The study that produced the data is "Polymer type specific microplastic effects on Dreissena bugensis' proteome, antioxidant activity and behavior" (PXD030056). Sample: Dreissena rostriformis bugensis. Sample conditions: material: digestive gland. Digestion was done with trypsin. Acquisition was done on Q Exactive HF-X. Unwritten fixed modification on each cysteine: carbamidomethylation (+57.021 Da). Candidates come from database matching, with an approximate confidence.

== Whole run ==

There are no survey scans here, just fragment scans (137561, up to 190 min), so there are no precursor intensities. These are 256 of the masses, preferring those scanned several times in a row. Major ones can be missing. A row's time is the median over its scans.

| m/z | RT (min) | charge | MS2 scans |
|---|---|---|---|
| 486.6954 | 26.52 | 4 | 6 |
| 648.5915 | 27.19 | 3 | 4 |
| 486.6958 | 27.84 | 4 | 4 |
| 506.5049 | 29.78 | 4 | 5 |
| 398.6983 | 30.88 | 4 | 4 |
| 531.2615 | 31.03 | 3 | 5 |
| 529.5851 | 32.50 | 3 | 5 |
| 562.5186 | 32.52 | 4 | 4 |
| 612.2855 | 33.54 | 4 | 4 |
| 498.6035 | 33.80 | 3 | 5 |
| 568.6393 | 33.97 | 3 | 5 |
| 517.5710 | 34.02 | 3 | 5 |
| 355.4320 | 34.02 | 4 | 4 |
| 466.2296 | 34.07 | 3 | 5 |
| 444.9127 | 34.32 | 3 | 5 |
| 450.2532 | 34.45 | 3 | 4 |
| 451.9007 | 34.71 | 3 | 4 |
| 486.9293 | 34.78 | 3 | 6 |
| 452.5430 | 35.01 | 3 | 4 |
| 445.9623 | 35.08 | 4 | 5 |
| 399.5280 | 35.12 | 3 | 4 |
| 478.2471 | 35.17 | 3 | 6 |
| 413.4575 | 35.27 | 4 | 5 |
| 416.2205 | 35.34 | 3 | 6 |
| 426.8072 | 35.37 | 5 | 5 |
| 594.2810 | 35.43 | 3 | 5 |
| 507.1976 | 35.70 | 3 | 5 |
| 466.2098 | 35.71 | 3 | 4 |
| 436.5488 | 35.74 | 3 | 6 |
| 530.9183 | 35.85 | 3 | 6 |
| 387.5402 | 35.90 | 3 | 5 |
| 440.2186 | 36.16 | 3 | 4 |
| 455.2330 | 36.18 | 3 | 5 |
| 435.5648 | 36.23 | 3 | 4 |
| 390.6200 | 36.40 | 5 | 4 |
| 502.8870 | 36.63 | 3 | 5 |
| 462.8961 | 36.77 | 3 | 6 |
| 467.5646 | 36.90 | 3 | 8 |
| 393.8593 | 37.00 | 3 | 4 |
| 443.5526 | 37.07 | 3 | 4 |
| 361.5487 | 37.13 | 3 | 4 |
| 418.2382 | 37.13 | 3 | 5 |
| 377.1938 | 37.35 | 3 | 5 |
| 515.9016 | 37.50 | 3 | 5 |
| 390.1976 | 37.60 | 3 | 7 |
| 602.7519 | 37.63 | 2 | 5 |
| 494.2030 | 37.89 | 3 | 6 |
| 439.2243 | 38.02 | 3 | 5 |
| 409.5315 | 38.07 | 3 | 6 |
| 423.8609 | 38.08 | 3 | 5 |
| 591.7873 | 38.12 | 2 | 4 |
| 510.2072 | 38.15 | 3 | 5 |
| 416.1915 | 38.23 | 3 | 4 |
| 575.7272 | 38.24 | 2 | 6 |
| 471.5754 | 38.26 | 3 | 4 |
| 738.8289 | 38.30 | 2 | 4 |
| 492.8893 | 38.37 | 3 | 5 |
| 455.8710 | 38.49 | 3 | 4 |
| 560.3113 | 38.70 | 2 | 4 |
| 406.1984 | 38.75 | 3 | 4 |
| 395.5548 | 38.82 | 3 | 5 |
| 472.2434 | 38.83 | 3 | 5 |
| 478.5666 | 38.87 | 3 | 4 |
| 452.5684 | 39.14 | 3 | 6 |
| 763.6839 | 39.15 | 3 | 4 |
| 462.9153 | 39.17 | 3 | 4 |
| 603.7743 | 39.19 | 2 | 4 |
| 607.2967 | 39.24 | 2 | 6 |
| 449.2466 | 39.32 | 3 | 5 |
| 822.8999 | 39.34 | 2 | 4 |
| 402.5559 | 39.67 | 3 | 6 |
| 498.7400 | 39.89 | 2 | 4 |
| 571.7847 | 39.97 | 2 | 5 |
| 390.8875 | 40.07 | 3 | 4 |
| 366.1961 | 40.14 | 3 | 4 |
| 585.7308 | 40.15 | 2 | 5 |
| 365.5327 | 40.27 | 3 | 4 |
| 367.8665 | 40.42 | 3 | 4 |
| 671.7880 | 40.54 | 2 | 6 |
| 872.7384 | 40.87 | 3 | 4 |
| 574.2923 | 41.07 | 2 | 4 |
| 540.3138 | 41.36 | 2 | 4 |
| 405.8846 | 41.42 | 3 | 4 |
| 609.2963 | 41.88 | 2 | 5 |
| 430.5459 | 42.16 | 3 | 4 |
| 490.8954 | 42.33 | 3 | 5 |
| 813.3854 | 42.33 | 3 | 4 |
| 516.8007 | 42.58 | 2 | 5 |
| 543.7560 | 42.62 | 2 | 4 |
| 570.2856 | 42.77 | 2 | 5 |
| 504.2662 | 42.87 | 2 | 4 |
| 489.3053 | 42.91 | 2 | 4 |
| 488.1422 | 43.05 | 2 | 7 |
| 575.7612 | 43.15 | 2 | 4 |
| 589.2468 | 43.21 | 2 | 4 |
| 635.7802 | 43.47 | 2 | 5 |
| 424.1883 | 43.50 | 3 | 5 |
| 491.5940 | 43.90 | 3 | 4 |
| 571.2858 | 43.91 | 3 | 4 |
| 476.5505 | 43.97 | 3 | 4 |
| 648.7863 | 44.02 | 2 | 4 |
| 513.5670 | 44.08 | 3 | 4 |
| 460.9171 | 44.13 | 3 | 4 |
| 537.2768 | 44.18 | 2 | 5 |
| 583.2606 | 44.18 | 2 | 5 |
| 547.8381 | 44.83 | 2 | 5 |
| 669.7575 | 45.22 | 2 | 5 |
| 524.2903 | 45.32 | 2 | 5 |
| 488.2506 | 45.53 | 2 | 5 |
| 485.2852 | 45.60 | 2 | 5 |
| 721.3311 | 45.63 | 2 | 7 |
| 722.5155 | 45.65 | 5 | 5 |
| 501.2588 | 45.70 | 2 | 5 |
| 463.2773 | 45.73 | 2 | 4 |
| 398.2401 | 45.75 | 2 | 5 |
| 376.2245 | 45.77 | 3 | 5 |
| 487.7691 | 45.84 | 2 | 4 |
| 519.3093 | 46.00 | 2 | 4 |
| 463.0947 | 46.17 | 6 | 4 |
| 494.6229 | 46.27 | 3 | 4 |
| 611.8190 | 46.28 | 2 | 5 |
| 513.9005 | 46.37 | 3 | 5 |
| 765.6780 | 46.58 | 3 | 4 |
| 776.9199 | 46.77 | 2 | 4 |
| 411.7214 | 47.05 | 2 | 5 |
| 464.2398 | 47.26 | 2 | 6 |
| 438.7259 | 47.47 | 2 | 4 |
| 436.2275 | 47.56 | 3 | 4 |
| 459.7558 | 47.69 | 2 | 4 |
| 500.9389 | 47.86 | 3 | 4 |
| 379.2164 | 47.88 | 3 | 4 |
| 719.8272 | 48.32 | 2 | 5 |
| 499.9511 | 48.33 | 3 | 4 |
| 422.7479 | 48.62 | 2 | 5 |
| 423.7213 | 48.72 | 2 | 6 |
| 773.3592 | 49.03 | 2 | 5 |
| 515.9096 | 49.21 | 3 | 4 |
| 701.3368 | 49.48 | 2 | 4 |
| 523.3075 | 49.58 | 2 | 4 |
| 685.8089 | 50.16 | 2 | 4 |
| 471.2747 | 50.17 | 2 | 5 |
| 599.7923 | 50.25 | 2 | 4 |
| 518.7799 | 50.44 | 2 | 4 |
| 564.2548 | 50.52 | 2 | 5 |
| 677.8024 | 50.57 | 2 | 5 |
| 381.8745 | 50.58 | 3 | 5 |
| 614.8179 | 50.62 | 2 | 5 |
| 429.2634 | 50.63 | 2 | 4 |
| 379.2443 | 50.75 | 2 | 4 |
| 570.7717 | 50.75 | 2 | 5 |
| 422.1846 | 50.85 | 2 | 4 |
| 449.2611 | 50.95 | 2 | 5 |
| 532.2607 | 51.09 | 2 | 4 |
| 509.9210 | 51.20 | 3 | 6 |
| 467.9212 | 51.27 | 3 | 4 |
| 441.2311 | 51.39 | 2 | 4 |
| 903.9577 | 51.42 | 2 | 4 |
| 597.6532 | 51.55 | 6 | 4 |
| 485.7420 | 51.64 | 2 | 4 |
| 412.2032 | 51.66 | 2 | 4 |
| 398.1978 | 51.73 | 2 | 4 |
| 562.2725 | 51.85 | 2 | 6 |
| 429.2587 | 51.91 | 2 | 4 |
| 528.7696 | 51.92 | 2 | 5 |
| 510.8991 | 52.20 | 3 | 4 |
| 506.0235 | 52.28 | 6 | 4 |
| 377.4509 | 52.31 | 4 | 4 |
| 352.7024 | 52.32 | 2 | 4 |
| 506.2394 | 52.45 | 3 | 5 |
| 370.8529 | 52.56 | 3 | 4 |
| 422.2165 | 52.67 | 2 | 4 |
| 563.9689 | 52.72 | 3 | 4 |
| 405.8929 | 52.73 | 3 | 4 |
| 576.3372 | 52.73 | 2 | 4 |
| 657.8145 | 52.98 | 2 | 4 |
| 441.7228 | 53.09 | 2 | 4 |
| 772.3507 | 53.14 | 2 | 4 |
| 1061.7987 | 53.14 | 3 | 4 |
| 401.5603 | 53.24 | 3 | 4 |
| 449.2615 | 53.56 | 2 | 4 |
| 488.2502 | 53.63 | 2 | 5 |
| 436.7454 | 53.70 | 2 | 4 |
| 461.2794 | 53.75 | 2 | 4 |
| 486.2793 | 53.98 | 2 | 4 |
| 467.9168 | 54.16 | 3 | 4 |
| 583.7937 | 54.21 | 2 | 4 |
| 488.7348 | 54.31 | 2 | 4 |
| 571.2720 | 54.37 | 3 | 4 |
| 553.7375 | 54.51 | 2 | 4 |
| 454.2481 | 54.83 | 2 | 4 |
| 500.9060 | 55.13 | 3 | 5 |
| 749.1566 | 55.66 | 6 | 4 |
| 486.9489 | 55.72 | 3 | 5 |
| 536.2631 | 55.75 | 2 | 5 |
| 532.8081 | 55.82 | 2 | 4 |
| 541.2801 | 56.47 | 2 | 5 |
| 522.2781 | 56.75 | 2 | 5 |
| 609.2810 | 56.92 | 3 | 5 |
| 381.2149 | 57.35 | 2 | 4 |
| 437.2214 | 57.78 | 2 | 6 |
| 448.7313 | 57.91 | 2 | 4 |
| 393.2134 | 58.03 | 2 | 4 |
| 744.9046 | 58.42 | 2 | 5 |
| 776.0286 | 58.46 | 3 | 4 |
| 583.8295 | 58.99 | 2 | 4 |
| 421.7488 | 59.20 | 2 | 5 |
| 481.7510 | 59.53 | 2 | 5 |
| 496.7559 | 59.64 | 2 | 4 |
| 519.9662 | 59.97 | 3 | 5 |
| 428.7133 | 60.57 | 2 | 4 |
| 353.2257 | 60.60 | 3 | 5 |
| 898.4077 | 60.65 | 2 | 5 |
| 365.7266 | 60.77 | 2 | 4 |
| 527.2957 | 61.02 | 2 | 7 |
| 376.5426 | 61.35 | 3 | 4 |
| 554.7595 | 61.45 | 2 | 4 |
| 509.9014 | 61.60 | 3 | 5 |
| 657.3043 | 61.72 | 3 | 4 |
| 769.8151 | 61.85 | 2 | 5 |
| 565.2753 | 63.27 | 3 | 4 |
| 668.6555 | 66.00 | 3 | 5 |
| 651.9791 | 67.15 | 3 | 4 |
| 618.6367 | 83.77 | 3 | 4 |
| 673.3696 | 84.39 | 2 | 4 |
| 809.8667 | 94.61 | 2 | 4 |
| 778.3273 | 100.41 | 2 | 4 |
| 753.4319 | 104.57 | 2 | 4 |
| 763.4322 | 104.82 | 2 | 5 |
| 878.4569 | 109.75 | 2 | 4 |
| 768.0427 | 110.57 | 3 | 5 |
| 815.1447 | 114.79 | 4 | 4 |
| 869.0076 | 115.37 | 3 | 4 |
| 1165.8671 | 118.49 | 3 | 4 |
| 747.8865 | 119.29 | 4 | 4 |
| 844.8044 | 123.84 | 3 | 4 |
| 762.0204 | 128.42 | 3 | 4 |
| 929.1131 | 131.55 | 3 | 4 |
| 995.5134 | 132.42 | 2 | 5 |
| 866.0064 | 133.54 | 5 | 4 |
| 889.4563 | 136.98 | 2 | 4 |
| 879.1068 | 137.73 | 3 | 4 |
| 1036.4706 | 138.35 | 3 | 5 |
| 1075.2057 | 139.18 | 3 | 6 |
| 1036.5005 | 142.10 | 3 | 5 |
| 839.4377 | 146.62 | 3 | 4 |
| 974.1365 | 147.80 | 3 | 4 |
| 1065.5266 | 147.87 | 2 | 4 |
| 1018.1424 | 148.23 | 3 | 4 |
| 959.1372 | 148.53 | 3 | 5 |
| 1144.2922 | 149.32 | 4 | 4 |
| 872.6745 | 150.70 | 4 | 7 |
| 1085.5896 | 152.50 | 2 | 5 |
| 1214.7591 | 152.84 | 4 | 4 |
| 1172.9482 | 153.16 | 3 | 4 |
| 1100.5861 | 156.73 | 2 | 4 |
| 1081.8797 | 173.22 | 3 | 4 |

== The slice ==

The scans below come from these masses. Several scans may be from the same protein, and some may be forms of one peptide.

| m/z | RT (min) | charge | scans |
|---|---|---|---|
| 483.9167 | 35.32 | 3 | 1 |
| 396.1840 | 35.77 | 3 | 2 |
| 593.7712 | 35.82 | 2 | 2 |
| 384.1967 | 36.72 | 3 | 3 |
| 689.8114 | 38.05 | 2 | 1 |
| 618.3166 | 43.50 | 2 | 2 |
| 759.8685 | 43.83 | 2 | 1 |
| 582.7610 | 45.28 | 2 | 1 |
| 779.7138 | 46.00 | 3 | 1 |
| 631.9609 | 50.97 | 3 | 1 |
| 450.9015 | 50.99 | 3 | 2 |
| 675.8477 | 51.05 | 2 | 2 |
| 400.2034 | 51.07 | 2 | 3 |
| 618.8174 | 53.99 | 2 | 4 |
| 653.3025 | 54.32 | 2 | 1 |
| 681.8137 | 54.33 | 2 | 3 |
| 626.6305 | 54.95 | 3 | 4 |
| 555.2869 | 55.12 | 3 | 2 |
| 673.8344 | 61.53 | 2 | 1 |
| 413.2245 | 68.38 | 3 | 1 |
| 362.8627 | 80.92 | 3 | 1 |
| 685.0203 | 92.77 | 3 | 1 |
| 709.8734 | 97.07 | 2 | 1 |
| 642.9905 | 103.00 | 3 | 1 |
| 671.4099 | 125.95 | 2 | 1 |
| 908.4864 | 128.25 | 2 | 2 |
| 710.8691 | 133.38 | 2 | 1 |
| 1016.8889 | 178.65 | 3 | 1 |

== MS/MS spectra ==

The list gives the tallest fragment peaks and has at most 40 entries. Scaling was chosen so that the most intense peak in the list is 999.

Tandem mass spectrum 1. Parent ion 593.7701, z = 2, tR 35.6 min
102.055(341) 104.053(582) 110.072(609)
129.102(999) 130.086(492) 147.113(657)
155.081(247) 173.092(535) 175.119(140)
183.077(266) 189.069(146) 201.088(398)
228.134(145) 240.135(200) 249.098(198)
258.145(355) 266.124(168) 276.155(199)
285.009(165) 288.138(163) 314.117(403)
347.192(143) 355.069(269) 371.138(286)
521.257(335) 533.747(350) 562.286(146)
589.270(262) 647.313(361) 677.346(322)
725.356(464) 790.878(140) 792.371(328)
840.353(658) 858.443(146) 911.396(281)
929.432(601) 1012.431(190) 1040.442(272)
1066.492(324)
Assignments: 147.113 y1, 276.155 y2, 347.192 y3, 840.353 b6, 911.396 b7, 1040.442 b8, 129.102 y1-H2O, 130.086 y1-NH3, 258.145 y2-H2O, 1012.431 a8, 102.055 immonium E
Proposed sequence: FRYEEDAEK (confidence 0.90)
Source protein: Splicing factor U2AF 35 kDa subunit (DPMN_077563, A0A9D3YKP3, Dreissena polymorpha)
Likely co-fragmented peptide: EAMGVVQHHDGVSGTEK/3 at m/z 594.28, with 201.088 b2, 521.257 y5, 677.346 y7, 792.371 y8, 929.432 y9, 1066.492 y10

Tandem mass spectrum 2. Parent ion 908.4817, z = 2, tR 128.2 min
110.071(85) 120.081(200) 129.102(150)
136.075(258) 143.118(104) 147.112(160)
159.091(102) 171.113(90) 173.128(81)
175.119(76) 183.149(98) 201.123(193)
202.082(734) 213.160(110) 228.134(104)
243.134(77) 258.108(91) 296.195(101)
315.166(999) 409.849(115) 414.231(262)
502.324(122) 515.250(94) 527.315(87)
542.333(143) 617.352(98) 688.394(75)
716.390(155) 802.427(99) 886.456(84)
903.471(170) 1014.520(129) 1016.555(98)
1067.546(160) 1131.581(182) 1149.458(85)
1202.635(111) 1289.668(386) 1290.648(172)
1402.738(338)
Assignments: 147.112 y1, 502.324 y4, 617.352 y5, 688.394 y6, 802.427 y7, 903.471 y8, 1016.555 y9, 1131.581 y10, 1202.635 y11, 1289.668 y12, 1402.738 y13, 202.082 b2, 315.166 b3, 414.231 b4, 527.315 b5, 129.102 y1-H2O, 886.456 y8-NH3, 173.128 internal LS-CO, 201.123 internal LS, 213.160 internal LV, 228.134 internal NL, 243.134 internal EI
Proposed sequence: SNLVLSADLTNADEILK (confidence 0.90)
Source protein: Uridine 5'-monophosphate synthase (DPMN_006219, A0A9D4RX73, Dreissena polymorpha)

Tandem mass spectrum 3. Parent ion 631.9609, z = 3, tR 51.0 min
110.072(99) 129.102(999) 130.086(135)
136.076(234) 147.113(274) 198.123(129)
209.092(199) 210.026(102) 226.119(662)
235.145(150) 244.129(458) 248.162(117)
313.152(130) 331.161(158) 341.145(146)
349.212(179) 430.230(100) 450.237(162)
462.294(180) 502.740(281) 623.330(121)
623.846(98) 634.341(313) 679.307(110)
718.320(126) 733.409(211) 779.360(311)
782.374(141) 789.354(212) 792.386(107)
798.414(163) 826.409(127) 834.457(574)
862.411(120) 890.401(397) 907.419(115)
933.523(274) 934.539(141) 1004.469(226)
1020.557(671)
Assignments: 147.113 y1, 450.237 y4, 779.360 y7, 907.419 y8, 1004.469 y9, 502.740 y9²⁺, 718.320 b6, 789.354 b7, 890.401 b8, 129.102 y1-H2O, 130.086 y1-NH3, 826.409 b8-CH4SO, 862.411 a8, 341.145 internal PQD
Proposed sequence: M(+15.99)VERGEATPQDVDTAMK (confidence 0.90)
Source protein: Hydroxyacyl-coenzyme A dehydrogenase, mitochondrial (DPMN_035721, A0A9D4RN86, Dreissena polymorpha)

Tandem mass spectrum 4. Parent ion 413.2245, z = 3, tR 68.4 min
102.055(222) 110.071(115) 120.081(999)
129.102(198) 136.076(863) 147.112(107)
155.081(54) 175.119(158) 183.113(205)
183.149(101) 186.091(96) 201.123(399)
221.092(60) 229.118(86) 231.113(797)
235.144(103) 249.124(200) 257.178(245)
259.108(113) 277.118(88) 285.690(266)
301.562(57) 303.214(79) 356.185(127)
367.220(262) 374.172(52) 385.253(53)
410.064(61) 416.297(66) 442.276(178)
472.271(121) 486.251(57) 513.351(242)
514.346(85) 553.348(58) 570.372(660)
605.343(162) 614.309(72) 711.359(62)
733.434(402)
Assignments: 147.112 y1, 303.214 y2, 416.297 y3, 513.351 y4, 257.178 y4²⁺, 570.372 y5, 285.690 y5²⁺, 733.434 y6, 367.220 y6²⁺, 277.118 b2, 129.102 y1-H2O, 553.348 y5-NH3, 472.271 y8-H2O²⁺, 259.108 b2-H2O, 102.055 a1, 249.124 a2, 155.081 internal GP, 201.123 internal EV-CO, 221.092 internal YG, 229.118 internal EV, 120.081 immonium F, 136.076 immonium Y
Proposed sequence: EFEVYGPIRK (confidence 0.99)
Source protein: U1 small nuclear ribonucleoprotein 70 kDa (DPMN_001490, A0A9D4MK54, Dreissena polymorpha)

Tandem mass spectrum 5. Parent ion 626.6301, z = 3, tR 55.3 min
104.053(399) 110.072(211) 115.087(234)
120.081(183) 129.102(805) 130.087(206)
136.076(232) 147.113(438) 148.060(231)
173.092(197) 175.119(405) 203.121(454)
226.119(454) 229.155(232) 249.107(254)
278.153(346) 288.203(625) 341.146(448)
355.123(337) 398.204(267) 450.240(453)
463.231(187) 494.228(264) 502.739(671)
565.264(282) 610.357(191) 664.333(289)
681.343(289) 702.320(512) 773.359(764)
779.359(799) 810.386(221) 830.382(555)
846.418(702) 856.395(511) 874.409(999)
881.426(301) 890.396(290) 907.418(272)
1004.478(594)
Relative to scan 3, this peptide measures about 15.99 Da lighter. Recurring here: scan 3's y1, y4, y7, y8, y9 and y9²⁺. Shifted by that mass: that scan's b6 to 702.320, b7 to 773.359, b8 to 874.409.
Assignments: 147.113 y1, 278.153 y2, 450.240 y4, 565.264 y5, 664.333 y6, 779.359 y7, 907.418 y8, 1004.478 y9, 502.739 y9²⁺, 702.320 b6, 773.359 b7, 874.409 b8, 129.102 y1-H2O, 130.087 y1-NH3, 890.396 y8-NH3, 494.228 y9-NH3²⁺, 856.395 b8-H2O, 203.121 a2, 846.418 a8, 173.092 internal AT, 226.119 internal PQ, 341.146 internal PQD, 398.204 internal ATPQ, 104.053 immonium M
Proposed sequence: MVERGEATPQDVDTAMK (confidence 0.99)
Source protein: Hydroxyacyl-coenzyme A dehydrogenase, mitochondrial (DPMN_035721, A0A9D4RN86, Dreissena polymorpha)

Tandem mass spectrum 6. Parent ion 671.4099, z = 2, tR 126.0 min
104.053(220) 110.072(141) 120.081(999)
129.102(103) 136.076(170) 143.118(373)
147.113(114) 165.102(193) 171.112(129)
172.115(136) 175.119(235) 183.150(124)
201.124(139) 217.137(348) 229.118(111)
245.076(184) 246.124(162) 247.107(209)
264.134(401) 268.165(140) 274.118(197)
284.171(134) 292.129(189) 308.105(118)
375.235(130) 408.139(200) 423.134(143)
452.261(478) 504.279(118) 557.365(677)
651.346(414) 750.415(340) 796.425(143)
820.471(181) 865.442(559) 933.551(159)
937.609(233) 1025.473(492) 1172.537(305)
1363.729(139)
Assignments: 147.113 y1, 557.365 y5, 937.609 y9, 292.129 b2, 129.102 y1-H2O, 274.118 b2-H2O, 264.134 a2, 136.076 immonium Y
Proposed sequence: QYIGPIIPSILK (confidence 0.90)
Source protein: Uncharacterized protein (DPMN_011188, A0A9D4N5L9, Dreissena polymorpha)
Likely co-fragmented peptide: GIFCDVFETVR/2 at m/z 671.83, with 171.112 b2, 175.119 y1, 375.235 y3, 504.279 y4, 651.346 y5, 750.415 y6, 865.442 y7, 1025.473 y8, 1172.537 y9

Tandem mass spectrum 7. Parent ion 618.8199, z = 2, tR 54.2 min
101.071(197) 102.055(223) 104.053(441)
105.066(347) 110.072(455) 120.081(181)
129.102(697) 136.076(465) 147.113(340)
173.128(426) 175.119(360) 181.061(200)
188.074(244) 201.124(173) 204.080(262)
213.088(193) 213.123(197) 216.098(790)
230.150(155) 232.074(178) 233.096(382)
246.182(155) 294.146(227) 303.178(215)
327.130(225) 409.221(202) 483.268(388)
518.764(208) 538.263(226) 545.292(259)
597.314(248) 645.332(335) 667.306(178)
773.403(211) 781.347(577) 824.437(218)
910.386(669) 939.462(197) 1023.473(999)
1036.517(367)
Assignments: 175.119 y1, 483.268 y4, 597.314 y5, 824.437 y7, 939.462 y8, 1036.517 y9, 518.764 y9²⁺, 201.124 b2, 173.128 a2
Proposed sequence: TVPDNLNPNPR (confidence 0.99)
Source protein: Sema domain-containing protein (DPMN_105722, A0A9D4K3P0, Dreissena polymorpha)

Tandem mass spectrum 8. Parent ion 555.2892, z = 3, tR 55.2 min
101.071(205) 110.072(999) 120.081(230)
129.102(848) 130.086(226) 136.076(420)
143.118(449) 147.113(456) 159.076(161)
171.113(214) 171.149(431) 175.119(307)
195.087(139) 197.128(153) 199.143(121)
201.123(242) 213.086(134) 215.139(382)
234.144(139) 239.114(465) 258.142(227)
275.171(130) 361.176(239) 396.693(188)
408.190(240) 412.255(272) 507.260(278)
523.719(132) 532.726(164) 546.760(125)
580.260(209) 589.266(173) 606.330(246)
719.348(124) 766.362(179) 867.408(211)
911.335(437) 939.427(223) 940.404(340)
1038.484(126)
Assignments: 147.113 y1, 275.171 y2, 239.114 b2, 532.726 b9²⁺, 589.266 b10²⁺, 129.102 y1-H2O, 130.086 y1-NH3, 258.142 y2-NH3, 523.719 b9-H2O²⁺, 580.260 b10-H2O²⁺, 101.071 immonium Q, 110.072 immonium H, 136.076 immonium Y
Proposed sequence: HTPESHPDYLVLQK (confidence 0.90)
Source protein: Active breakpoint cluster region-related protein (DPMN_100227, A0A9D4LGM8, Dreissena polymorpha)

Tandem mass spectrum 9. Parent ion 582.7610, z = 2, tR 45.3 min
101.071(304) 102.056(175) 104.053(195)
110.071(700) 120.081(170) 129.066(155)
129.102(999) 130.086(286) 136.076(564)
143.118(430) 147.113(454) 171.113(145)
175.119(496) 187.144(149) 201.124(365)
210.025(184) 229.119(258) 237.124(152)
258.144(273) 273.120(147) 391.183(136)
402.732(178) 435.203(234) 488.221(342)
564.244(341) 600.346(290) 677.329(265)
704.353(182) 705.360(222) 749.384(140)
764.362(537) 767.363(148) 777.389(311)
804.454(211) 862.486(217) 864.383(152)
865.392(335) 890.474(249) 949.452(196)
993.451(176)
Assignments: no ion series assigned
Proposed sequence: no confident match

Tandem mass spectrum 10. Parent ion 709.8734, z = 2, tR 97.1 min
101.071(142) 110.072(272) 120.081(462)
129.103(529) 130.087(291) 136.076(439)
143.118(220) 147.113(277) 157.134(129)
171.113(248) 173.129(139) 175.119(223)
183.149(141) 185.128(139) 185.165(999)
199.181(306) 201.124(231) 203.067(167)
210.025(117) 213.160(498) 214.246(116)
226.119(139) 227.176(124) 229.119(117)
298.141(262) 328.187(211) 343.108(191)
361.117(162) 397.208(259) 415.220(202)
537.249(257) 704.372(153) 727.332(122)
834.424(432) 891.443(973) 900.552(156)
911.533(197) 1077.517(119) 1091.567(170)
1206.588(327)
Assignments: 147.113 y1, 537.249 y4, 834.424 y7, 891.443 y8, 1091.567 y10, 1206.588 y11, 213.160 b2, 328.187 b3, 415.220 b4, 129.103 y1-H2O, 130.087 y1-NH3, 397.208 b4-H2O, 185.165 a2, 143.118 internal IG-CO, 171.113 internal IG, 173.129 internal SI-CO, 201.124 internal SI, 203.067 internal DS
Proposed sequence: LVDSIGPSICMVK (confidence 0.99)
Source protein: Uridine 5'-monophosphate synthase (DPMN_006219, A0A9D4RX73, Dreissena polymorpha)

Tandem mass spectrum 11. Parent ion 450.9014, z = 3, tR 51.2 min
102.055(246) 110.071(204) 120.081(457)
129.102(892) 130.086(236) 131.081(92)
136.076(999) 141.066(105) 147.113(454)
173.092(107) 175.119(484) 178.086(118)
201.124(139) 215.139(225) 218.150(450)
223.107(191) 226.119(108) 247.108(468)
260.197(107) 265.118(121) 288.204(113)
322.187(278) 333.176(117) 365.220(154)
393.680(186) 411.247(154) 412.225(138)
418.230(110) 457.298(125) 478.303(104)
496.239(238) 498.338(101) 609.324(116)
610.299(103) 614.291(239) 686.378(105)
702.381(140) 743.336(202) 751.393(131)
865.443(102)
Assignments: 147.113 y1, 218.150 y2, 365.220 y3, 478.303 y4, 751.393 y7, 865.443 y8, 129.102 y1-H2O, 130.086 y1-NH3, 201.124 y2-NH3, 610.299 y11-H2O²⁺, 215.139 a2, 102.055 immonium E, 120.081 immonium F
Proposed sequence: LEDKNSGELFAK (confidence 0.99)
Source protein: NECAP PHear domain-containing protein (DPMN_119947, A0A9D4GJ14, Dreissena polymorpha)

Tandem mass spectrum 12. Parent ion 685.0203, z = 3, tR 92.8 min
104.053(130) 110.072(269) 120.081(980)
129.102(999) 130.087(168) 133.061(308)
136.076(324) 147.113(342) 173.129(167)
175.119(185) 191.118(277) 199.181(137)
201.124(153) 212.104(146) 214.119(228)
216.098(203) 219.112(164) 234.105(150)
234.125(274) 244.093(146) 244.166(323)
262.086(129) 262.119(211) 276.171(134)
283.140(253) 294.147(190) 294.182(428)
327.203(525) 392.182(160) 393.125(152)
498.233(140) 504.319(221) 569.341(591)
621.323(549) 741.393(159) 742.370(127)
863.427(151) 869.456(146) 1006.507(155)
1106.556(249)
Assignments: 147.113 y1, 294.182 y2, 741.393 y7, 869.456 y8, 1006.507 y9, 276.171 b2, 129.102 y1-H2O, 130.087 y1-NH3, 214.119 internal GGV, 110.072 immonium H, 120.081 immonium F
Proposed sequence: KFADIGSTVQHQFSGGVFK (confidence 0.90)
Source protein: Uridine 5'-monophosphate synthase (DPMN_006219, A0A9D4RX73, Dreissena polymorpha)

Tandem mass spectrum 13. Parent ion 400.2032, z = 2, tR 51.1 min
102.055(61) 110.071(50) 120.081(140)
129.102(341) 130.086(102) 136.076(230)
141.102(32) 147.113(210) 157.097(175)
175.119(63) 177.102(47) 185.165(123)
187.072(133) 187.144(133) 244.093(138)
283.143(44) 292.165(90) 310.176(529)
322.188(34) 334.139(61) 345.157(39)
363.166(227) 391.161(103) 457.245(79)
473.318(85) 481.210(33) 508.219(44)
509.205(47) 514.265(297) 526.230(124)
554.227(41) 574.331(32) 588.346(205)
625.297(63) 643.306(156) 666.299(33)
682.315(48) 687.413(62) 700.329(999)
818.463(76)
Assignments: 147.113 y1, 310.176 y2, 457.245 y3, 514.265 y4, 643.306 y5, 700.329 y6, 157.097 b2, 130.086 y1-NH3, 292.165 y2-H2O, 625.297 y5-H2O, 682.315 y6-H2O, 129.102 a2, 187.072 internal GE, 244.093 internal GEG, 334.139 internal EGF, 391.161 internal GEGF, 102.055 immonium E, 120.081 immonium F, 136.076 immonium Y
Proposed sequence: VGEGFYK (confidence 0.99)
Source protein: Hydroxyacyl-coenzyme A dehydrogenase, mitochondrial (DPMN_035721, A0A9D4RN86, Dreissena polymorpha)

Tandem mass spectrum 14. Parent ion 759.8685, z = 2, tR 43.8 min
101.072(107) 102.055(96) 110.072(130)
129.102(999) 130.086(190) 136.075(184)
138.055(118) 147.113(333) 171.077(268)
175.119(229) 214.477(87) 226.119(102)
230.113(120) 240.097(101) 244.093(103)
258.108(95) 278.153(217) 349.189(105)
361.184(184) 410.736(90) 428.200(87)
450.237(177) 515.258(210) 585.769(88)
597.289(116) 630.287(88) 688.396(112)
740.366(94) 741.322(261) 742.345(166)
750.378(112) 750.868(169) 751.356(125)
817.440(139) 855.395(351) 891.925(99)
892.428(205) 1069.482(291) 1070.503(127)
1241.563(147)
Relative to scan 5, the neutral mass is about 359.15 Da lighter. The peaks in common include scan 5's y1, y2 and y4. Moved by the same mass: scan 5's b8 to 515.258 (b5 here).
Assignments: 147.113 y1, 278.153 y2, 349.189 y3, 450.237 y4, 515.258 b5, 740.366 b7, 855.395 b8, 428.200 b8²⁺, 1069.482 b10, 585.769 b11²⁺, 1241.563 b12, 129.102 y1-H2O, 130.086 y1-NH3, 750.868 precursor-H2O²⁺, 751.356 precursor-NH3²⁺, 240.097 internal GEA-H2O, 258.108 internal GEA, 101.072 immonium Q, 102.055 immonium E
Proposed sequence: RGEATPQDVDTAMK (confidence 0.99)
Source protein: Hydroxyacyl-coenzyme A dehydrogenase, mitochondrial (DPMN_035721, A0A9D4RN86, Dreissena polymorpha)

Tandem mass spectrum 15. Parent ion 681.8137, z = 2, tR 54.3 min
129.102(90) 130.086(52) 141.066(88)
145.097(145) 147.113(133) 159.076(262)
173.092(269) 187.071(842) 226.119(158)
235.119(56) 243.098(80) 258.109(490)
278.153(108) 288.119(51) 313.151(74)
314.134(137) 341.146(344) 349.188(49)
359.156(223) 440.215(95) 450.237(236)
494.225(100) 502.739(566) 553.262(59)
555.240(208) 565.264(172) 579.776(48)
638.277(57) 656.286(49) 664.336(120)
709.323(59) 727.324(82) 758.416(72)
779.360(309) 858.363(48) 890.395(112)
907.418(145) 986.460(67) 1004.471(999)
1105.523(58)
Relative to scan 14, this peptide measures about 156.11 Da lighter. Shared peaks include scan 14's y1, y2, y3 and y4. Shifted by that mass: scan 14's b5 to 359.156 (b4 here).
Assignments: 147.113 y1, 278.153 y2, 349.188 y3, 450.237 y4, 565.264 y5, 664.336 y6, 779.360 y7, 907.418 y8, 1004.471 y9, 502.739 y9²⁺, 1105.523 y10, 553.262 y10²⁺, 187.071 b2, 258.109 b3, 359.156 b4, 129.102 y1-H2O, 130.086 y1-NH3, 890.395 y8-NH3, 986.460 y9-H2O, 494.225 y9-NH3²⁺, 579.776 y11-H2O²⁺, 341.146 b4-H2O, 159.076 a2, 145.097 internal AT-CO, 173.092 internal AT, 226.119 internal PQ, 288.119 internal DTA, 440.215 internal PQDV, 555.240 internal PQDVD, 656.286 internal PQDVDT
Proposed sequence: GEATPQDVDTAMK (confidence 0.99)
Source protein: Hydroxyacyl-coenzyme A dehydrogenase, mitochondrial (DPMN_035721, A0A9D4RN86, Dreissena polymorpha)

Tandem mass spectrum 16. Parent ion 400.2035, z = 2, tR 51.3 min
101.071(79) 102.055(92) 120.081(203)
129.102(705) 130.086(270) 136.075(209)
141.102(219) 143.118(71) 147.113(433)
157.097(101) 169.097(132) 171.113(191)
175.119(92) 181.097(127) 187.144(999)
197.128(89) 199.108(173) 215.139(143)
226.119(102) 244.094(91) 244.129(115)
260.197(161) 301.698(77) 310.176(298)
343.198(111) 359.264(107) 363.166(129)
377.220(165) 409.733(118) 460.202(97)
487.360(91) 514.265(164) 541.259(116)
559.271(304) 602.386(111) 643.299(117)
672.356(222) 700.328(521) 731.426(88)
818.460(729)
The same precursor as scan 13 and at about the same time. The peaks in common include scan 13's b2, y1, y2, y4 and y6.
Assignments: 147.113 y1, 310.176 y2, 514.265 y4, 700.328 y6, 157.097 b2, 130.086 y1-NH3, 129.102 a2, 244.094 internal GEG, 102.055 immonium E, 120.081 immonium F, 136.075 immonium Y
Proposed sequence: VGEGFYK (confidence 0.99)
Source protein: Hydroxyacyl-coenzyme A dehydrogenase, mitochondrial (DPMN_035721, A0A9D4RN86, Dreissena polymorpha)
Likely co-fragmented peptide: APTISEDKVLK/3 at m/z 400.90, with 169.097 b2, 260.197 y2, 359.264 y3, 487.360 y4, 602.386 y5, 731.426 y6, 818.460 y7

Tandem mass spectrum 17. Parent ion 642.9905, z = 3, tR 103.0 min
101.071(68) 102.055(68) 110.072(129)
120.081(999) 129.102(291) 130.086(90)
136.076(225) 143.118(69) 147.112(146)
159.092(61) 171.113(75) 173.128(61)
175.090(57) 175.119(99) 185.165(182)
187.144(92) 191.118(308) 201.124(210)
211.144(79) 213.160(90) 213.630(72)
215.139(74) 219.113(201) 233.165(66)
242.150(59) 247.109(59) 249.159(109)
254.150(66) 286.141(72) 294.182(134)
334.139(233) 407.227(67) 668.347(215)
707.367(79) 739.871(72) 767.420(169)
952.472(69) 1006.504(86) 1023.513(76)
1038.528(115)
Assignments: 147.112 y1, 294.182 y2, 254.150 y5²⁺, 1006.504 y9, 739.871 y14²⁺, 219.113 b2, 334.139 b3, 129.102 y1-H2O, 130.086 y1-NH3, 191.118 a2, 143.118 internal IG-CO, 171.113 internal IG, 173.128 internal TV-CO, 201.124 internal TV, 286.141 internal DIG, 101.071 immonium Q, 110.072 immonium H, 120.081 immonium F
Proposed sequence: FADIGSTVQHQFSGGVFK picked at isotope +2 (confidence 0.90)
Source protein: Uridine 5'-monophosphate synthase (DPMN_006219, A0A9D4RX73, Dreissena polymorpha)

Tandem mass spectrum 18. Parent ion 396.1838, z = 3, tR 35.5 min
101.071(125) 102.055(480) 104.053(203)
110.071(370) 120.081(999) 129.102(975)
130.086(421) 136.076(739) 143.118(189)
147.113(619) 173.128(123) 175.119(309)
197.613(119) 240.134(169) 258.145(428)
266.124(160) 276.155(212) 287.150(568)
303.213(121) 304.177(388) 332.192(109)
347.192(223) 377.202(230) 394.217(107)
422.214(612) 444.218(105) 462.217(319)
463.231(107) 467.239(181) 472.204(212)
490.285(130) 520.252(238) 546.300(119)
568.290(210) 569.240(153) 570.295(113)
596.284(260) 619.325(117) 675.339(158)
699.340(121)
Same neutral mass as scan 1, at another charge and at about the same time. Recurring here: scan 1's y1, y2 and y3.
Assignments: 147.113 y1, 276.155 y2, 347.192 y3, 462.217 y4, 304.177 b2, 467.239 b3, 596.284 b4, 129.102 y1-H2O, 130.086 y1-NH3, 258.145 y2-H2O, 287.150 b2-NH3, 568.290 a4, 102.055 immonium E, 120.081 immonium F, 136.076 immonium Y
Proposed sequence: FRYEEDAEK (confidence 0.99)
Source protein: Splicing factor U2AF 35 kDa subunit (DPMN_077563, A0A9D3YKP3, Dreissena polymorpha)

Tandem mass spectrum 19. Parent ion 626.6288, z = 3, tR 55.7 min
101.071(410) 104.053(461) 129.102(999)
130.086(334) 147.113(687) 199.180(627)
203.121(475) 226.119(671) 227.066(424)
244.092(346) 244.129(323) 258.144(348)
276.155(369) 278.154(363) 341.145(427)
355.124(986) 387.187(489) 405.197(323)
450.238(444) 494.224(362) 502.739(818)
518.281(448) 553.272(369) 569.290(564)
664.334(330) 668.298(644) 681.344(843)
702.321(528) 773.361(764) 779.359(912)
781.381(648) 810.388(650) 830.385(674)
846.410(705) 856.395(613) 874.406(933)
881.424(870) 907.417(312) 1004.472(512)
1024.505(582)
The same precursor as scan 5 and at about the same time. Shared peaks include that scan's y1, y2, y4, y6, y7, y8, y9 and y9²⁺.
Assignments: 147.113 y1, 278.154 y2, 450.238 y4, 664.334 y6, 779.359 y7, 907.417 y8, 1004.472 y9, 502.739 y9²⁺, 702.321 b6, 773.361 b7, 387.187 b7²⁺, 874.406 b8, 129.102 y1-H2O, 130.086 y1-NH3, 494.224 y9-NH3²⁺, 856.395 b8-H2O, 203.121 a2, 846.410 a8, 226.119 internal PQ, 244.092 internal QD, 341.145 internal PQD, 101.071 immonium Q, 104.053 immonium M
Proposed sequence: MVERGEATPQDVDTAMK (confidence 0.99)
Source protein: Hydroxyacyl-coenzyme A dehydrogenase, mitochondrial (DPMN_035721, A0A9D4RN86, Dreissena polymorpha)
Likely co-fragmented peptide: EDQAEYLEEK/2 at m/z 627.28, with 276.155 y2, 405.197 y3, 518.281 y4, 681.344 y5, 810.388 y6, 881.424 y7

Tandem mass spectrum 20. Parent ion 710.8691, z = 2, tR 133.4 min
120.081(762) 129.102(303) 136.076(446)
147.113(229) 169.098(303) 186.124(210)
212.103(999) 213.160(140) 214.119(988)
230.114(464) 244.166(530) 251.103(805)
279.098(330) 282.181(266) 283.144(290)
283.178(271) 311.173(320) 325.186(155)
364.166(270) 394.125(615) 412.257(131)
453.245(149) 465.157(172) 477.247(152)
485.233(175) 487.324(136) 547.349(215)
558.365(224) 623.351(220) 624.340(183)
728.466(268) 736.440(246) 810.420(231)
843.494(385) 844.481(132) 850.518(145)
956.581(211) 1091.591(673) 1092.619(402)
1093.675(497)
Assignments: no ion series assigned
Proposed sequence: unknown

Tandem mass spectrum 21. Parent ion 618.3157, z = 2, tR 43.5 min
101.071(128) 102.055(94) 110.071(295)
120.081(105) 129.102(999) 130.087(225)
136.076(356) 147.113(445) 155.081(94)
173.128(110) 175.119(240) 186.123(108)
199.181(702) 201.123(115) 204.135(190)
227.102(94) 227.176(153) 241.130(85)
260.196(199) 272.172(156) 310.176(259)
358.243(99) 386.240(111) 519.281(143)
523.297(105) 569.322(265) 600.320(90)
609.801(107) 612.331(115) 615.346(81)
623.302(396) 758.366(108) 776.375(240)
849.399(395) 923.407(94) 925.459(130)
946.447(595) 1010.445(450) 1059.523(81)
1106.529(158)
Assignments: no ion series assigned
Proposed sequence: not identified
Seems to contain ions of: KGSLPEPSEYK/2 at m/z 617.82, with 147.113 y1, 186.123 b2, 310.176 y2, 386.240 b4, 612.331 b6, 623.302 y5, 849.399 y7, 925.459 b9, 1106.529 y10

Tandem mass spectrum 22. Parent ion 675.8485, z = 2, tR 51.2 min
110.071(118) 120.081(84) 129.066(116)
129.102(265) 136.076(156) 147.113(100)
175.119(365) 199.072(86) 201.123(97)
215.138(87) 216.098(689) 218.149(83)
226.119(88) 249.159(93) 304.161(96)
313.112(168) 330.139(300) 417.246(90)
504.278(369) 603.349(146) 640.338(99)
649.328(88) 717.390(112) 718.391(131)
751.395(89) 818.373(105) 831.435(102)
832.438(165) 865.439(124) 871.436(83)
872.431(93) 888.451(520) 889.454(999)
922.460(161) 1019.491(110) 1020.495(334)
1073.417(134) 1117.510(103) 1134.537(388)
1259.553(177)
Same neutral mass as scan 11, at another charge and at about the same time. The peaks in common include scan 11's y1, y2, y7 and y8.
Assignments: 147.113 y1, 218.149 y2, 751.395 y7, 865.439 y8, 129.102 y1-H2O, 201.123 y2-NH3, 215.138 a2, 120.081 immonium F
Proposed sequence: LEDKNSGELFAK (confidence 0.90)
Source protein: NECAP PHear domain-containing protein (DPMN_119947, A0A9D4GJ14, Dreissena polymorpha)
Likely co-fragmented peptide: TNNMGNNVSLER/2 at m/z 674.82, with 175.119 y1, 216.098 b2, 304.161 y2, 330.139 b3, 417.246 y3, 504.278 y4, 603.349 y5, 717.390 y6, 831.435 y7, 888.451 y8, 1019.491 y9

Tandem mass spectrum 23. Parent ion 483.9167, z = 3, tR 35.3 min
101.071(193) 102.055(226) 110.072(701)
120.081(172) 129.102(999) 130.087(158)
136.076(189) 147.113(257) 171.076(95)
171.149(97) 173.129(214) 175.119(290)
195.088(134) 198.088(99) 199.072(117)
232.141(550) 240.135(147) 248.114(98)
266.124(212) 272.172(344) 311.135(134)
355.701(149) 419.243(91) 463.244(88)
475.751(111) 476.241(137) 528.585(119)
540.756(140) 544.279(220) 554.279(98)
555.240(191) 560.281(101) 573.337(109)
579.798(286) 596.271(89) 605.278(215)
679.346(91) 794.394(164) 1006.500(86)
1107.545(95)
Assignments: 147.113 y1, 1006.500 y8, 1107.545 y9, 554.279 y9²⁺, 129.102 y1-H2O, 130.087 y1-NH3, 101.071 immonium Q
Proposed sequence: VSGVTSDIQQCKK (confidence 0.90)
Source protein: Active breakpoint cluster region-related protein (DPMN_100227, A0A9D4LGM8, Dreissena polymorpha)

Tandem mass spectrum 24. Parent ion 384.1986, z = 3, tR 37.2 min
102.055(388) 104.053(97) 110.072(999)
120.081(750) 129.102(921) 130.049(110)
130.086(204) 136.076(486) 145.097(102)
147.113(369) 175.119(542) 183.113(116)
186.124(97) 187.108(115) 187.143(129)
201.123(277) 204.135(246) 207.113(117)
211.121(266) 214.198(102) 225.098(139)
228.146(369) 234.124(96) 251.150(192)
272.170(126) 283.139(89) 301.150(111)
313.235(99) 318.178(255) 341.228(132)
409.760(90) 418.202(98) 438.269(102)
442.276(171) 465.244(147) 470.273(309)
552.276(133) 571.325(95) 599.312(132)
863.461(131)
Assignments: 147.113 y1, 204.135 y2, 318.178 y3, 465.244 y4, 552.276 y5, 228.146 b2, 341.228 b3, 470.273 b4, 599.312 b5, 129.102 y1-H2O, 130.086 y1-NH3, 186.124 y2-H2O, 187.108 y2-NH3, 301.150 y3-NH3, 211.121 b2-NH3, 313.235 a3, 442.276 a4, 102.055 immonium E, 120.081 immonium F
Proposed sequence: ARIEESFNGK (confidence 0.99)
Source protein: Sema domain-containing protein (DPMN_105722, A0A9D4K3P0, Dreissena polymorpha)

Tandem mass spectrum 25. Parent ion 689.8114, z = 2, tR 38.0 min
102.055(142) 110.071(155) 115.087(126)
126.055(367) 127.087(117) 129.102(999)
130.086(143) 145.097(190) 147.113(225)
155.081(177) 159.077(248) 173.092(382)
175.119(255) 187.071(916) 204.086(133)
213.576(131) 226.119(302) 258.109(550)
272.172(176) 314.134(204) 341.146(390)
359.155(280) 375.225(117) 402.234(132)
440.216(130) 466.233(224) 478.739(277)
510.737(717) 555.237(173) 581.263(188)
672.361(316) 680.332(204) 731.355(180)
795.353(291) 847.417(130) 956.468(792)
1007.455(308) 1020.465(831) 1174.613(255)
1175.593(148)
Compared with scan 15, the neutral mass is about 16.00 Da heavier. The peaks in common include that scan's b2, b3, b4 and y1. Moved by the same mass: scan 15's y4 to 466.233, y5 to 581.263, y6 to 680.332, y7 to 795.353, y9 to 1020.465.
Assignments: 147.113 y1, 466.233 y4, 581.263 y5, 680.332 y6, 795.353 y7, 1020.465 y9, 510.737 y9²⁺, 187.071 b2, 258.109 b3, 359.155 b4, 129.102 y1-H2O, 130.086 y1-NH3, 402.234 y4-CH4SO, 731.355 y7-CH4SO, 956.468 y9-CH4SO, 478.739 y9-CH4SO²⁺, 341.146 b4-H2O, 159.077 a2, 145.097 internal AT-CO, 155.081 internal AT-H2O, 173.092 internal AT, 226.119 internal PQ, 440.216 internal PQDV, 555.237 internal PQDVD, 102.055 immonium E
Proposed sequence: GEATPQDVDTAM(+15.99)K (confidence 0.99)
Source protein: Hydroxyacyl-coenzyme A dehydrogenase, mitochondrial (DPMN_035721, A0A9D4RN86, Dreissena polymorpha)

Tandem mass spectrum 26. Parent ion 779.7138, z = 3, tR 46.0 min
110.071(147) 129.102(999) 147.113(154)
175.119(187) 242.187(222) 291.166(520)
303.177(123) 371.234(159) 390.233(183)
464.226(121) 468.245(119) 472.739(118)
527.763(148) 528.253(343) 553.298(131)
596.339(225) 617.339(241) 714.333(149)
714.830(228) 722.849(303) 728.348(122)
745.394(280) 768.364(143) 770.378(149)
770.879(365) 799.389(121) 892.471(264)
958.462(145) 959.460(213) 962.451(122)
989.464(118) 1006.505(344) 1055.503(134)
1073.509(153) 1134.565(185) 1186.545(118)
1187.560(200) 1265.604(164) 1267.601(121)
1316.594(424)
Assignments: 175.119 y1, 303.177 y2, 617.339 y5, 745.394 y6, 892.471 y7, 1006.505 y8, 1134.565 y9, 1265.604 y10, 962.451 y15²⁺, 472.739 b8²⁺, 799.389 b7-NH3, 464.226 b8-NH3²⁺, 1055.503 b9-NH3, 527.763 b9-H2O²⁺, 528.253 b9-NH3²⁺, 1186.545 b10-NH3, 714.333 b12-H2O²⁺, 714.830 b12-NH3²⁺, 1073.509 b18-NH3²⁺, 110.071 immonium H
Proposed sequence: QTIAHQHQQMQNFQNTVQR (confidence 0.99)
Source protein: RRM domain-containing protein (DPMN_160408, A0A9D4EMS3, Dreissena polymorpha)
Likely co-fragmented peptide: LKENNGGSGFYVGSK/2 at m/z 778.89, with 147.113 y1, 242.187 b2, 291.166 y3, 390.233 y4, 553.298 y5, 958.462 y10

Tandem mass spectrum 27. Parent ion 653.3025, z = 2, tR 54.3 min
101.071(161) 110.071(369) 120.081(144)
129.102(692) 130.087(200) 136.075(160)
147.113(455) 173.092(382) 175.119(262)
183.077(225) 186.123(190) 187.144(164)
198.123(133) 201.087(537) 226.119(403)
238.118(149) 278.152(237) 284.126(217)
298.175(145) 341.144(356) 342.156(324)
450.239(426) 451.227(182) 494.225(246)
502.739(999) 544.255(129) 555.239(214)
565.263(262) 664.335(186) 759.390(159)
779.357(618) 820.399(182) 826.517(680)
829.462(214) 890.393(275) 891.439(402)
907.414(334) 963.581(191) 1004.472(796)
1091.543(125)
Compared with scan 15, this peptide measures about 57.02 Da lighter. Shared peaks include scan 15's y2, y4, y5, y6, y7, y8, y9 and y9²⁺. Shifted by that mass: scan 15's b3 to 201.087 (b2 here).
Assignments: 147.113 y1, 278.152 y2, 450.239 y4, 565.263 y5, 664.335 y6, 779.357 y7, 907.414 y8, 1004.472 y9, 502.739 y9²⁺, 201.087 b2, 129.102 y1-H2O, 130.087 y1-NH3, 890.393 y8-NH3, 494.225 y9-NH3²⁺, 544.255 y10-H2O²⁺, 183.077 b2-H2O, 284.126 b3-H2O, 173.092 a2, 198.123 internal PQ-CO, 226.119 internal PQ, 341.144 internal PQD, 555.239 internal PQDVD, 101.071 immonium Q
Proposed sequence: EATPQDVDTAMK (confidence 0.99)
Source protein: Hydroxyacyl-coenzyme A dehydrogenase, mitochondrial (DPMN_035721, A0A9D4RN86, Dreissena polymorpha)

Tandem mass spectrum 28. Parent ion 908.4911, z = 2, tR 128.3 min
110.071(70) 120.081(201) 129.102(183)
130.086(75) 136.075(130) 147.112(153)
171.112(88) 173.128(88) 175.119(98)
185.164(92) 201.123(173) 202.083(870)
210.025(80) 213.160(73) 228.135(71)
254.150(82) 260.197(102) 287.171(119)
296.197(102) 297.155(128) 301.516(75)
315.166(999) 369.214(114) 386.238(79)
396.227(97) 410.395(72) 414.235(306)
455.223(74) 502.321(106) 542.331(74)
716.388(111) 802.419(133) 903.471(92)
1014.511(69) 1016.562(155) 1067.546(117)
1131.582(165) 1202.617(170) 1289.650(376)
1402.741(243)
The same precursor as scan 2 and at about the same time. The peaks in common include that scan's y4, y7, y8, y9, y10, y11, y12 and y13.
Assignments: 147.112 y1, 260.197 y2, 502.321 y4, 802.419 y7, 903.471 y8, 1016.562 y9, 1131.582 y10, 1202.617 y11, 1289.650 y12, 1402.741 y13, 202.083 b2, 315.166 b3, 414.235 b4, 129.102 y1-H2O, 130.086 y1-NH3, 297.155 b3-H2O, 396.227 b4-H2O, 287.171 a3, 386.238 a4, 173.128 internal LS-CO, 185.164 internal LV-CO, 201.123 internal LS, 213.160 internal LV, 228.135 internal NL
Proposed sequence: SNLVLSADLTNADEILK (confidence 0.99)
Source protein: Uridine 5'-monophosphate synthase (DPMN_006219, A0A9D4RX73, Dreissena polymorpha)

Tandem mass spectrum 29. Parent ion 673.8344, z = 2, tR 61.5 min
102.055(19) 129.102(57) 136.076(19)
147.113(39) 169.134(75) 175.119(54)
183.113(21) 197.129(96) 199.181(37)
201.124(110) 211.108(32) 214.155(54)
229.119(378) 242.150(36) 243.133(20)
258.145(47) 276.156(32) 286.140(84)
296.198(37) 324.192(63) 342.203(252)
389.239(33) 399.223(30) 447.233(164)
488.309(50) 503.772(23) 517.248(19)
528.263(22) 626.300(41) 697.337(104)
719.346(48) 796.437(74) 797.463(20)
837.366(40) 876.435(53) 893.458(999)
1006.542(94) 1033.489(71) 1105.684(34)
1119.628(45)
Assignments: 147.113 y1, 129.102 y1-H2O, 102.055 immonium E
Proposed sequence: QGEEEDAEVIVK picked at isotope +1 (confidence 0.40) or QKQNTAAEQAEK picked at isotope +1 (confidence 0.05)
More than one sequence is compatible with the scan.
Source protein: RRM domain-containing protein (DPMN_160408, A0A9D4EMS3, Dreissena polymorpha), if the peptide is right

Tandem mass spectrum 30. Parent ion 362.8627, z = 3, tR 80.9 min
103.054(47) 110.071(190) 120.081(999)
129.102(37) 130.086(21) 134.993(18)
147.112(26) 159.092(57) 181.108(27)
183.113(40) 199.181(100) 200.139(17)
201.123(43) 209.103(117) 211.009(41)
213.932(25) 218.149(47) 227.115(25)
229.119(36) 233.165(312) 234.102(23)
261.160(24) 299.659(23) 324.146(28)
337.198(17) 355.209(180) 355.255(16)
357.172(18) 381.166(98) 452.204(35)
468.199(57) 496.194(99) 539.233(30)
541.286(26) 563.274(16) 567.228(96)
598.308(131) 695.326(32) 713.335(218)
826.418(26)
Assignments: 147.112 y1, 218.149 y2, 355.209 y3, 541.286 y4, 598.308 y5, 299.659 y5²⁺, 713.335 y6, 357.172 y6²⁺, 826.418 y7, 261.160 b2, 129.102 y1-H2O, 130.086 y1-NH3, 200.139 y2-H2O, 201.123 y2-NH3, 337.198 y3-H2O, 695.326 y6-H2O, 233.165 a2, 181.108 internal HA-CO, 209.103 internal HA, 229.119 internal ID, 324.146 internal WH, 381.166 internal GWH, 452.204 internal GWHA, 496.194 internal DGWH, 110.071 immonium H, 120.081 immonium F, 159.092 immonium W
Proposed sequence: FIIDGWHAK (confidence 0.99)
Source protein: Hydroxyacyl-coenzyme A dehydrogenase, mitochondrial (DPMN_035721, A0A9D4RN86, Dreissena polymorpha)

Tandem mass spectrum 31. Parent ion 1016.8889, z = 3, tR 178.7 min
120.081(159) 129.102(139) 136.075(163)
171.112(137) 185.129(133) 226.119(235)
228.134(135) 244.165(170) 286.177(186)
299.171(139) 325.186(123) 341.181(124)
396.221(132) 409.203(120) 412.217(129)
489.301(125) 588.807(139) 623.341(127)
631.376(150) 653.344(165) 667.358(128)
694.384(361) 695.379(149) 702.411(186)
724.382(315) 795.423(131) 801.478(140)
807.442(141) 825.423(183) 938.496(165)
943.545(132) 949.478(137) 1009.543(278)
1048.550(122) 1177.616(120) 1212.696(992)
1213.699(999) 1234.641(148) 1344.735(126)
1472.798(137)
Assignments: 489.301 y5, 631.376 y7, 702.411 y8, 801.478 y9, 943.545 y11, 1212.696 y14, 185.129 b2, 286.177 b3, 694.384 b7, 938.496 b9, 1009.543 b10, 1234.641 b12, 129.102 y1-H2O, 228.134 internal VAG, 299.171 internal QVA, 325.186 internal PQV, 341.181 internal PTAA, 396.221 internal APQV, 412.217 internal PTAAA, 1213.699 y14 M+1
Proposed sequence: AITPPDVLMAPQVAGLGAMPTAAAVAAAAVTAK picked at isotope +3 (confidence 0.90)
Source protein: RRM domain-containing protein (DPMN_160408, A0A9D4EMS3, Dreissena polymorpha)

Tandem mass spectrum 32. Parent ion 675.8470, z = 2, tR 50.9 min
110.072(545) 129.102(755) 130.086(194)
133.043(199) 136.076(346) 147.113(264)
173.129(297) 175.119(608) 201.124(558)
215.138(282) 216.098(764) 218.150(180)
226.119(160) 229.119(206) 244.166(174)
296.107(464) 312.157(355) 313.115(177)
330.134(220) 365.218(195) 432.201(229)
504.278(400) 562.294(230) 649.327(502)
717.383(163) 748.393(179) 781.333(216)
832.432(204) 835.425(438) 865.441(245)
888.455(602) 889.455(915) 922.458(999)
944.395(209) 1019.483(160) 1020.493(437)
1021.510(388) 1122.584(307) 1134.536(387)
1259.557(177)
The same neutral mass as scan 11, at another charge and at about the same time. Recurring here: scan 11's y1, y2, y3 and y8.
Assignments: 147.113 y1, 218.150 y2, 365.218 y3, 865.441 y8, 129.102 y1-H2O, 130.086 y1-NH3, 201.124 y2-NH3, 215.138 a2
Proposed sequence: LEDKNSGELFAK (confidence 0.80) or LDEKNSGELFAK (confidence 0.05)
The order of two neighbouring residues is in doubt.
Source protein: NECAP PHear domain-containing protein (DPMN_119947, A0A9D4GJ14, Dreissena polymorpha), if the peptide is right

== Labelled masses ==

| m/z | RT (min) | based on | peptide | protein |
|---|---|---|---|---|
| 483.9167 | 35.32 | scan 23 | VSGVTSDIQQCKK | Active breakpoint cluster region-related protein (A0A9D4LGM8) |
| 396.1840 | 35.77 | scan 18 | FRYEEDAEK | Splicing factor U2AF 35 kDa subunit (A0A9D3YKP3) |
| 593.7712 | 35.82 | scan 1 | FRYEEDAEK | Splicing factor U2AF 35 kDa subunit (A0A9D3YKP3) |
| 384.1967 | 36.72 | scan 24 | ARIEESFNGK | Sema domain-containing protein (A0A9D4K3P0) |
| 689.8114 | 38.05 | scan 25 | GEATPQDVDTAM(+15.99)K | Hydroxyacyl-coenzyme A dehydrogenase, mitochondrial (A0A9D4RN86) |
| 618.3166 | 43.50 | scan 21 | unassigned | - |
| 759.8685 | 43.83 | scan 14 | RGEATPQDVDTAMK | Hydroxyacyl-coenzyme A dehydrogenase, mitochondrial (A0A9D4RN86) |
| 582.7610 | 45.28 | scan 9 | unassigned | - |
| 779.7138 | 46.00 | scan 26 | QTIAHQHQQMQNFQNTVQR | RRM domain-containing protein (A0A9D4EMS3) |
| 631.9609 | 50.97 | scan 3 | M(+15.99)VERGEATPQDVDTAMK | Hydroxyacyl-coenzyme A dehydrogenase, mitochondrial (A0A9D4RN86) |
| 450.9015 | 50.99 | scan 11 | LEDKNSGELFAK | NECAP PHear domain-containing protein (A0A9D4GJ14) |
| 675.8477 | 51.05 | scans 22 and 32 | LEDKNSGELFAK | NECAP PHear domain-containing protein (A0A9D4GJ14) |
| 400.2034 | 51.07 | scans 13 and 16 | VGEGFYK | Hydroxyacyl-coenzyme A dehydrogenase, mitochondrial (A0A9D4RN86) |
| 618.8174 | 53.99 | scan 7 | TVPDNLNPNPR | Sema domain-containing protein (A0A9D4K3P0) |
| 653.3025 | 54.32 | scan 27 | EATPQDVDTAMK | Hydroxyacyl-coenzyme A dehydrogenase, mitochondrial (A0A9D4RN86) |
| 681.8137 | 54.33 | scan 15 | GEATPQDVDTAMK | Hydroxyacyl-coenzyme A dehydrogenase, mitochondrial (A0A9D4RN86) |
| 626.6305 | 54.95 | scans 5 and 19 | MVERGEATPQDVDTAMK | Hydroxyacyl-coenzyme A dehydrogenase, mitochondrial (A0A9D4RN86) |
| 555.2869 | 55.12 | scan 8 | HTPESHPDYLVLQK | Active breakpoint cluster region-related protein (A0A9D4LGM8) |
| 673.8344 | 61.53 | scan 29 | QGEEEDAEVIVK picked at isotope +1 (only a guess) | RRM domain-containing protein (A0A9D4EMS3), if the peptide is right |
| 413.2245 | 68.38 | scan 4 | EFEVYGPIRK | U1 small nuclear ribonucleoprotein 70 kDa (A0A9D4MK54) |
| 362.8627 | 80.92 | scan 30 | FIIDGWHAK | Hydroxyacyl-coenzyme A dehydrogenase, mitochondrial (A0A9D4RN86) |
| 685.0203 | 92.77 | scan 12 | KFADIGSTVQHQFSGGVFK | Uridine 5'-monophosphate synthase (A0A9D4RX73) |
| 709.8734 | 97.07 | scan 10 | LVDSIGPSICMVK | Uridine 5'-monophosphate synthase (A0A9D4RX73) |
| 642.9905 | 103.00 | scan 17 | FADIGSTVQHQFSGGVFK picked at isotope +2 | Uridine 5'-monophosphate synthase (A0A9D4RX73) |
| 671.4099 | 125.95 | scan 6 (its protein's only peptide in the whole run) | QYIGPIIPSILK | Uncharacterized protein (A0A9D4N5L9) (rests on one peptide) |
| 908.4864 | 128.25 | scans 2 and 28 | SNLVLSADLTNADEILK | Uridine 5'-monophosphate synthase (A0A9D4RX73) |
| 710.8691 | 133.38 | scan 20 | unassigned | - |
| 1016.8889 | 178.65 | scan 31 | AITPPDVLMAPQVAGLGAMPTAAAVAAAAVTAK picked at isotope +3 | RRM domain-containing protein (A0A9D4EMS3) |

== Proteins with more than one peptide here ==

- Scans 2, 10, 12, 17 and 28: 4 peptides of Uridine 5'-monophosphate synthase (DPMN_006219, A0A9D4RX73, Dreissena polymorpha). These scans cover residues 243-272 and 305-323 of its 347 residues.
- Scans 3, 5, 13, 14, 15, 16, 19, 25, 27 and 30: 6 peptides of Hydroxyacyl-coenzyme A dehydrogenase, mitochondrial (DPMN_035721, A0A9D4RN86, Dreissena polymorpha). These scans cover residues 228-244, 267-275 and 301-307 of its 310 residues.
- Scans 7 and 24: 2 peptides of Sema domain-containing protein (DPMN_105722, A0A9D4K3P0, Dreissena polymorpha). These scans cover residues 203-212 and 223-233 of its 236 residues.
- Scans 8 and 23: 2 peptides of Active breakpoint cluster region-related protein (DPMN_100227, A0A9D4LGM8, Dreissena polymorpha). These scans cover residues 886-899 and 1311-1323 of its 1327 residues.
- Scans 26 and 31: 2 peptides of RRM domain-containing protein (DPMN_160408, A0A9D4EMS3, Dreissena polymorpha). These scans cover residues 100-118 and 303-335 of its 586 residues. Scan 29 may belong here too.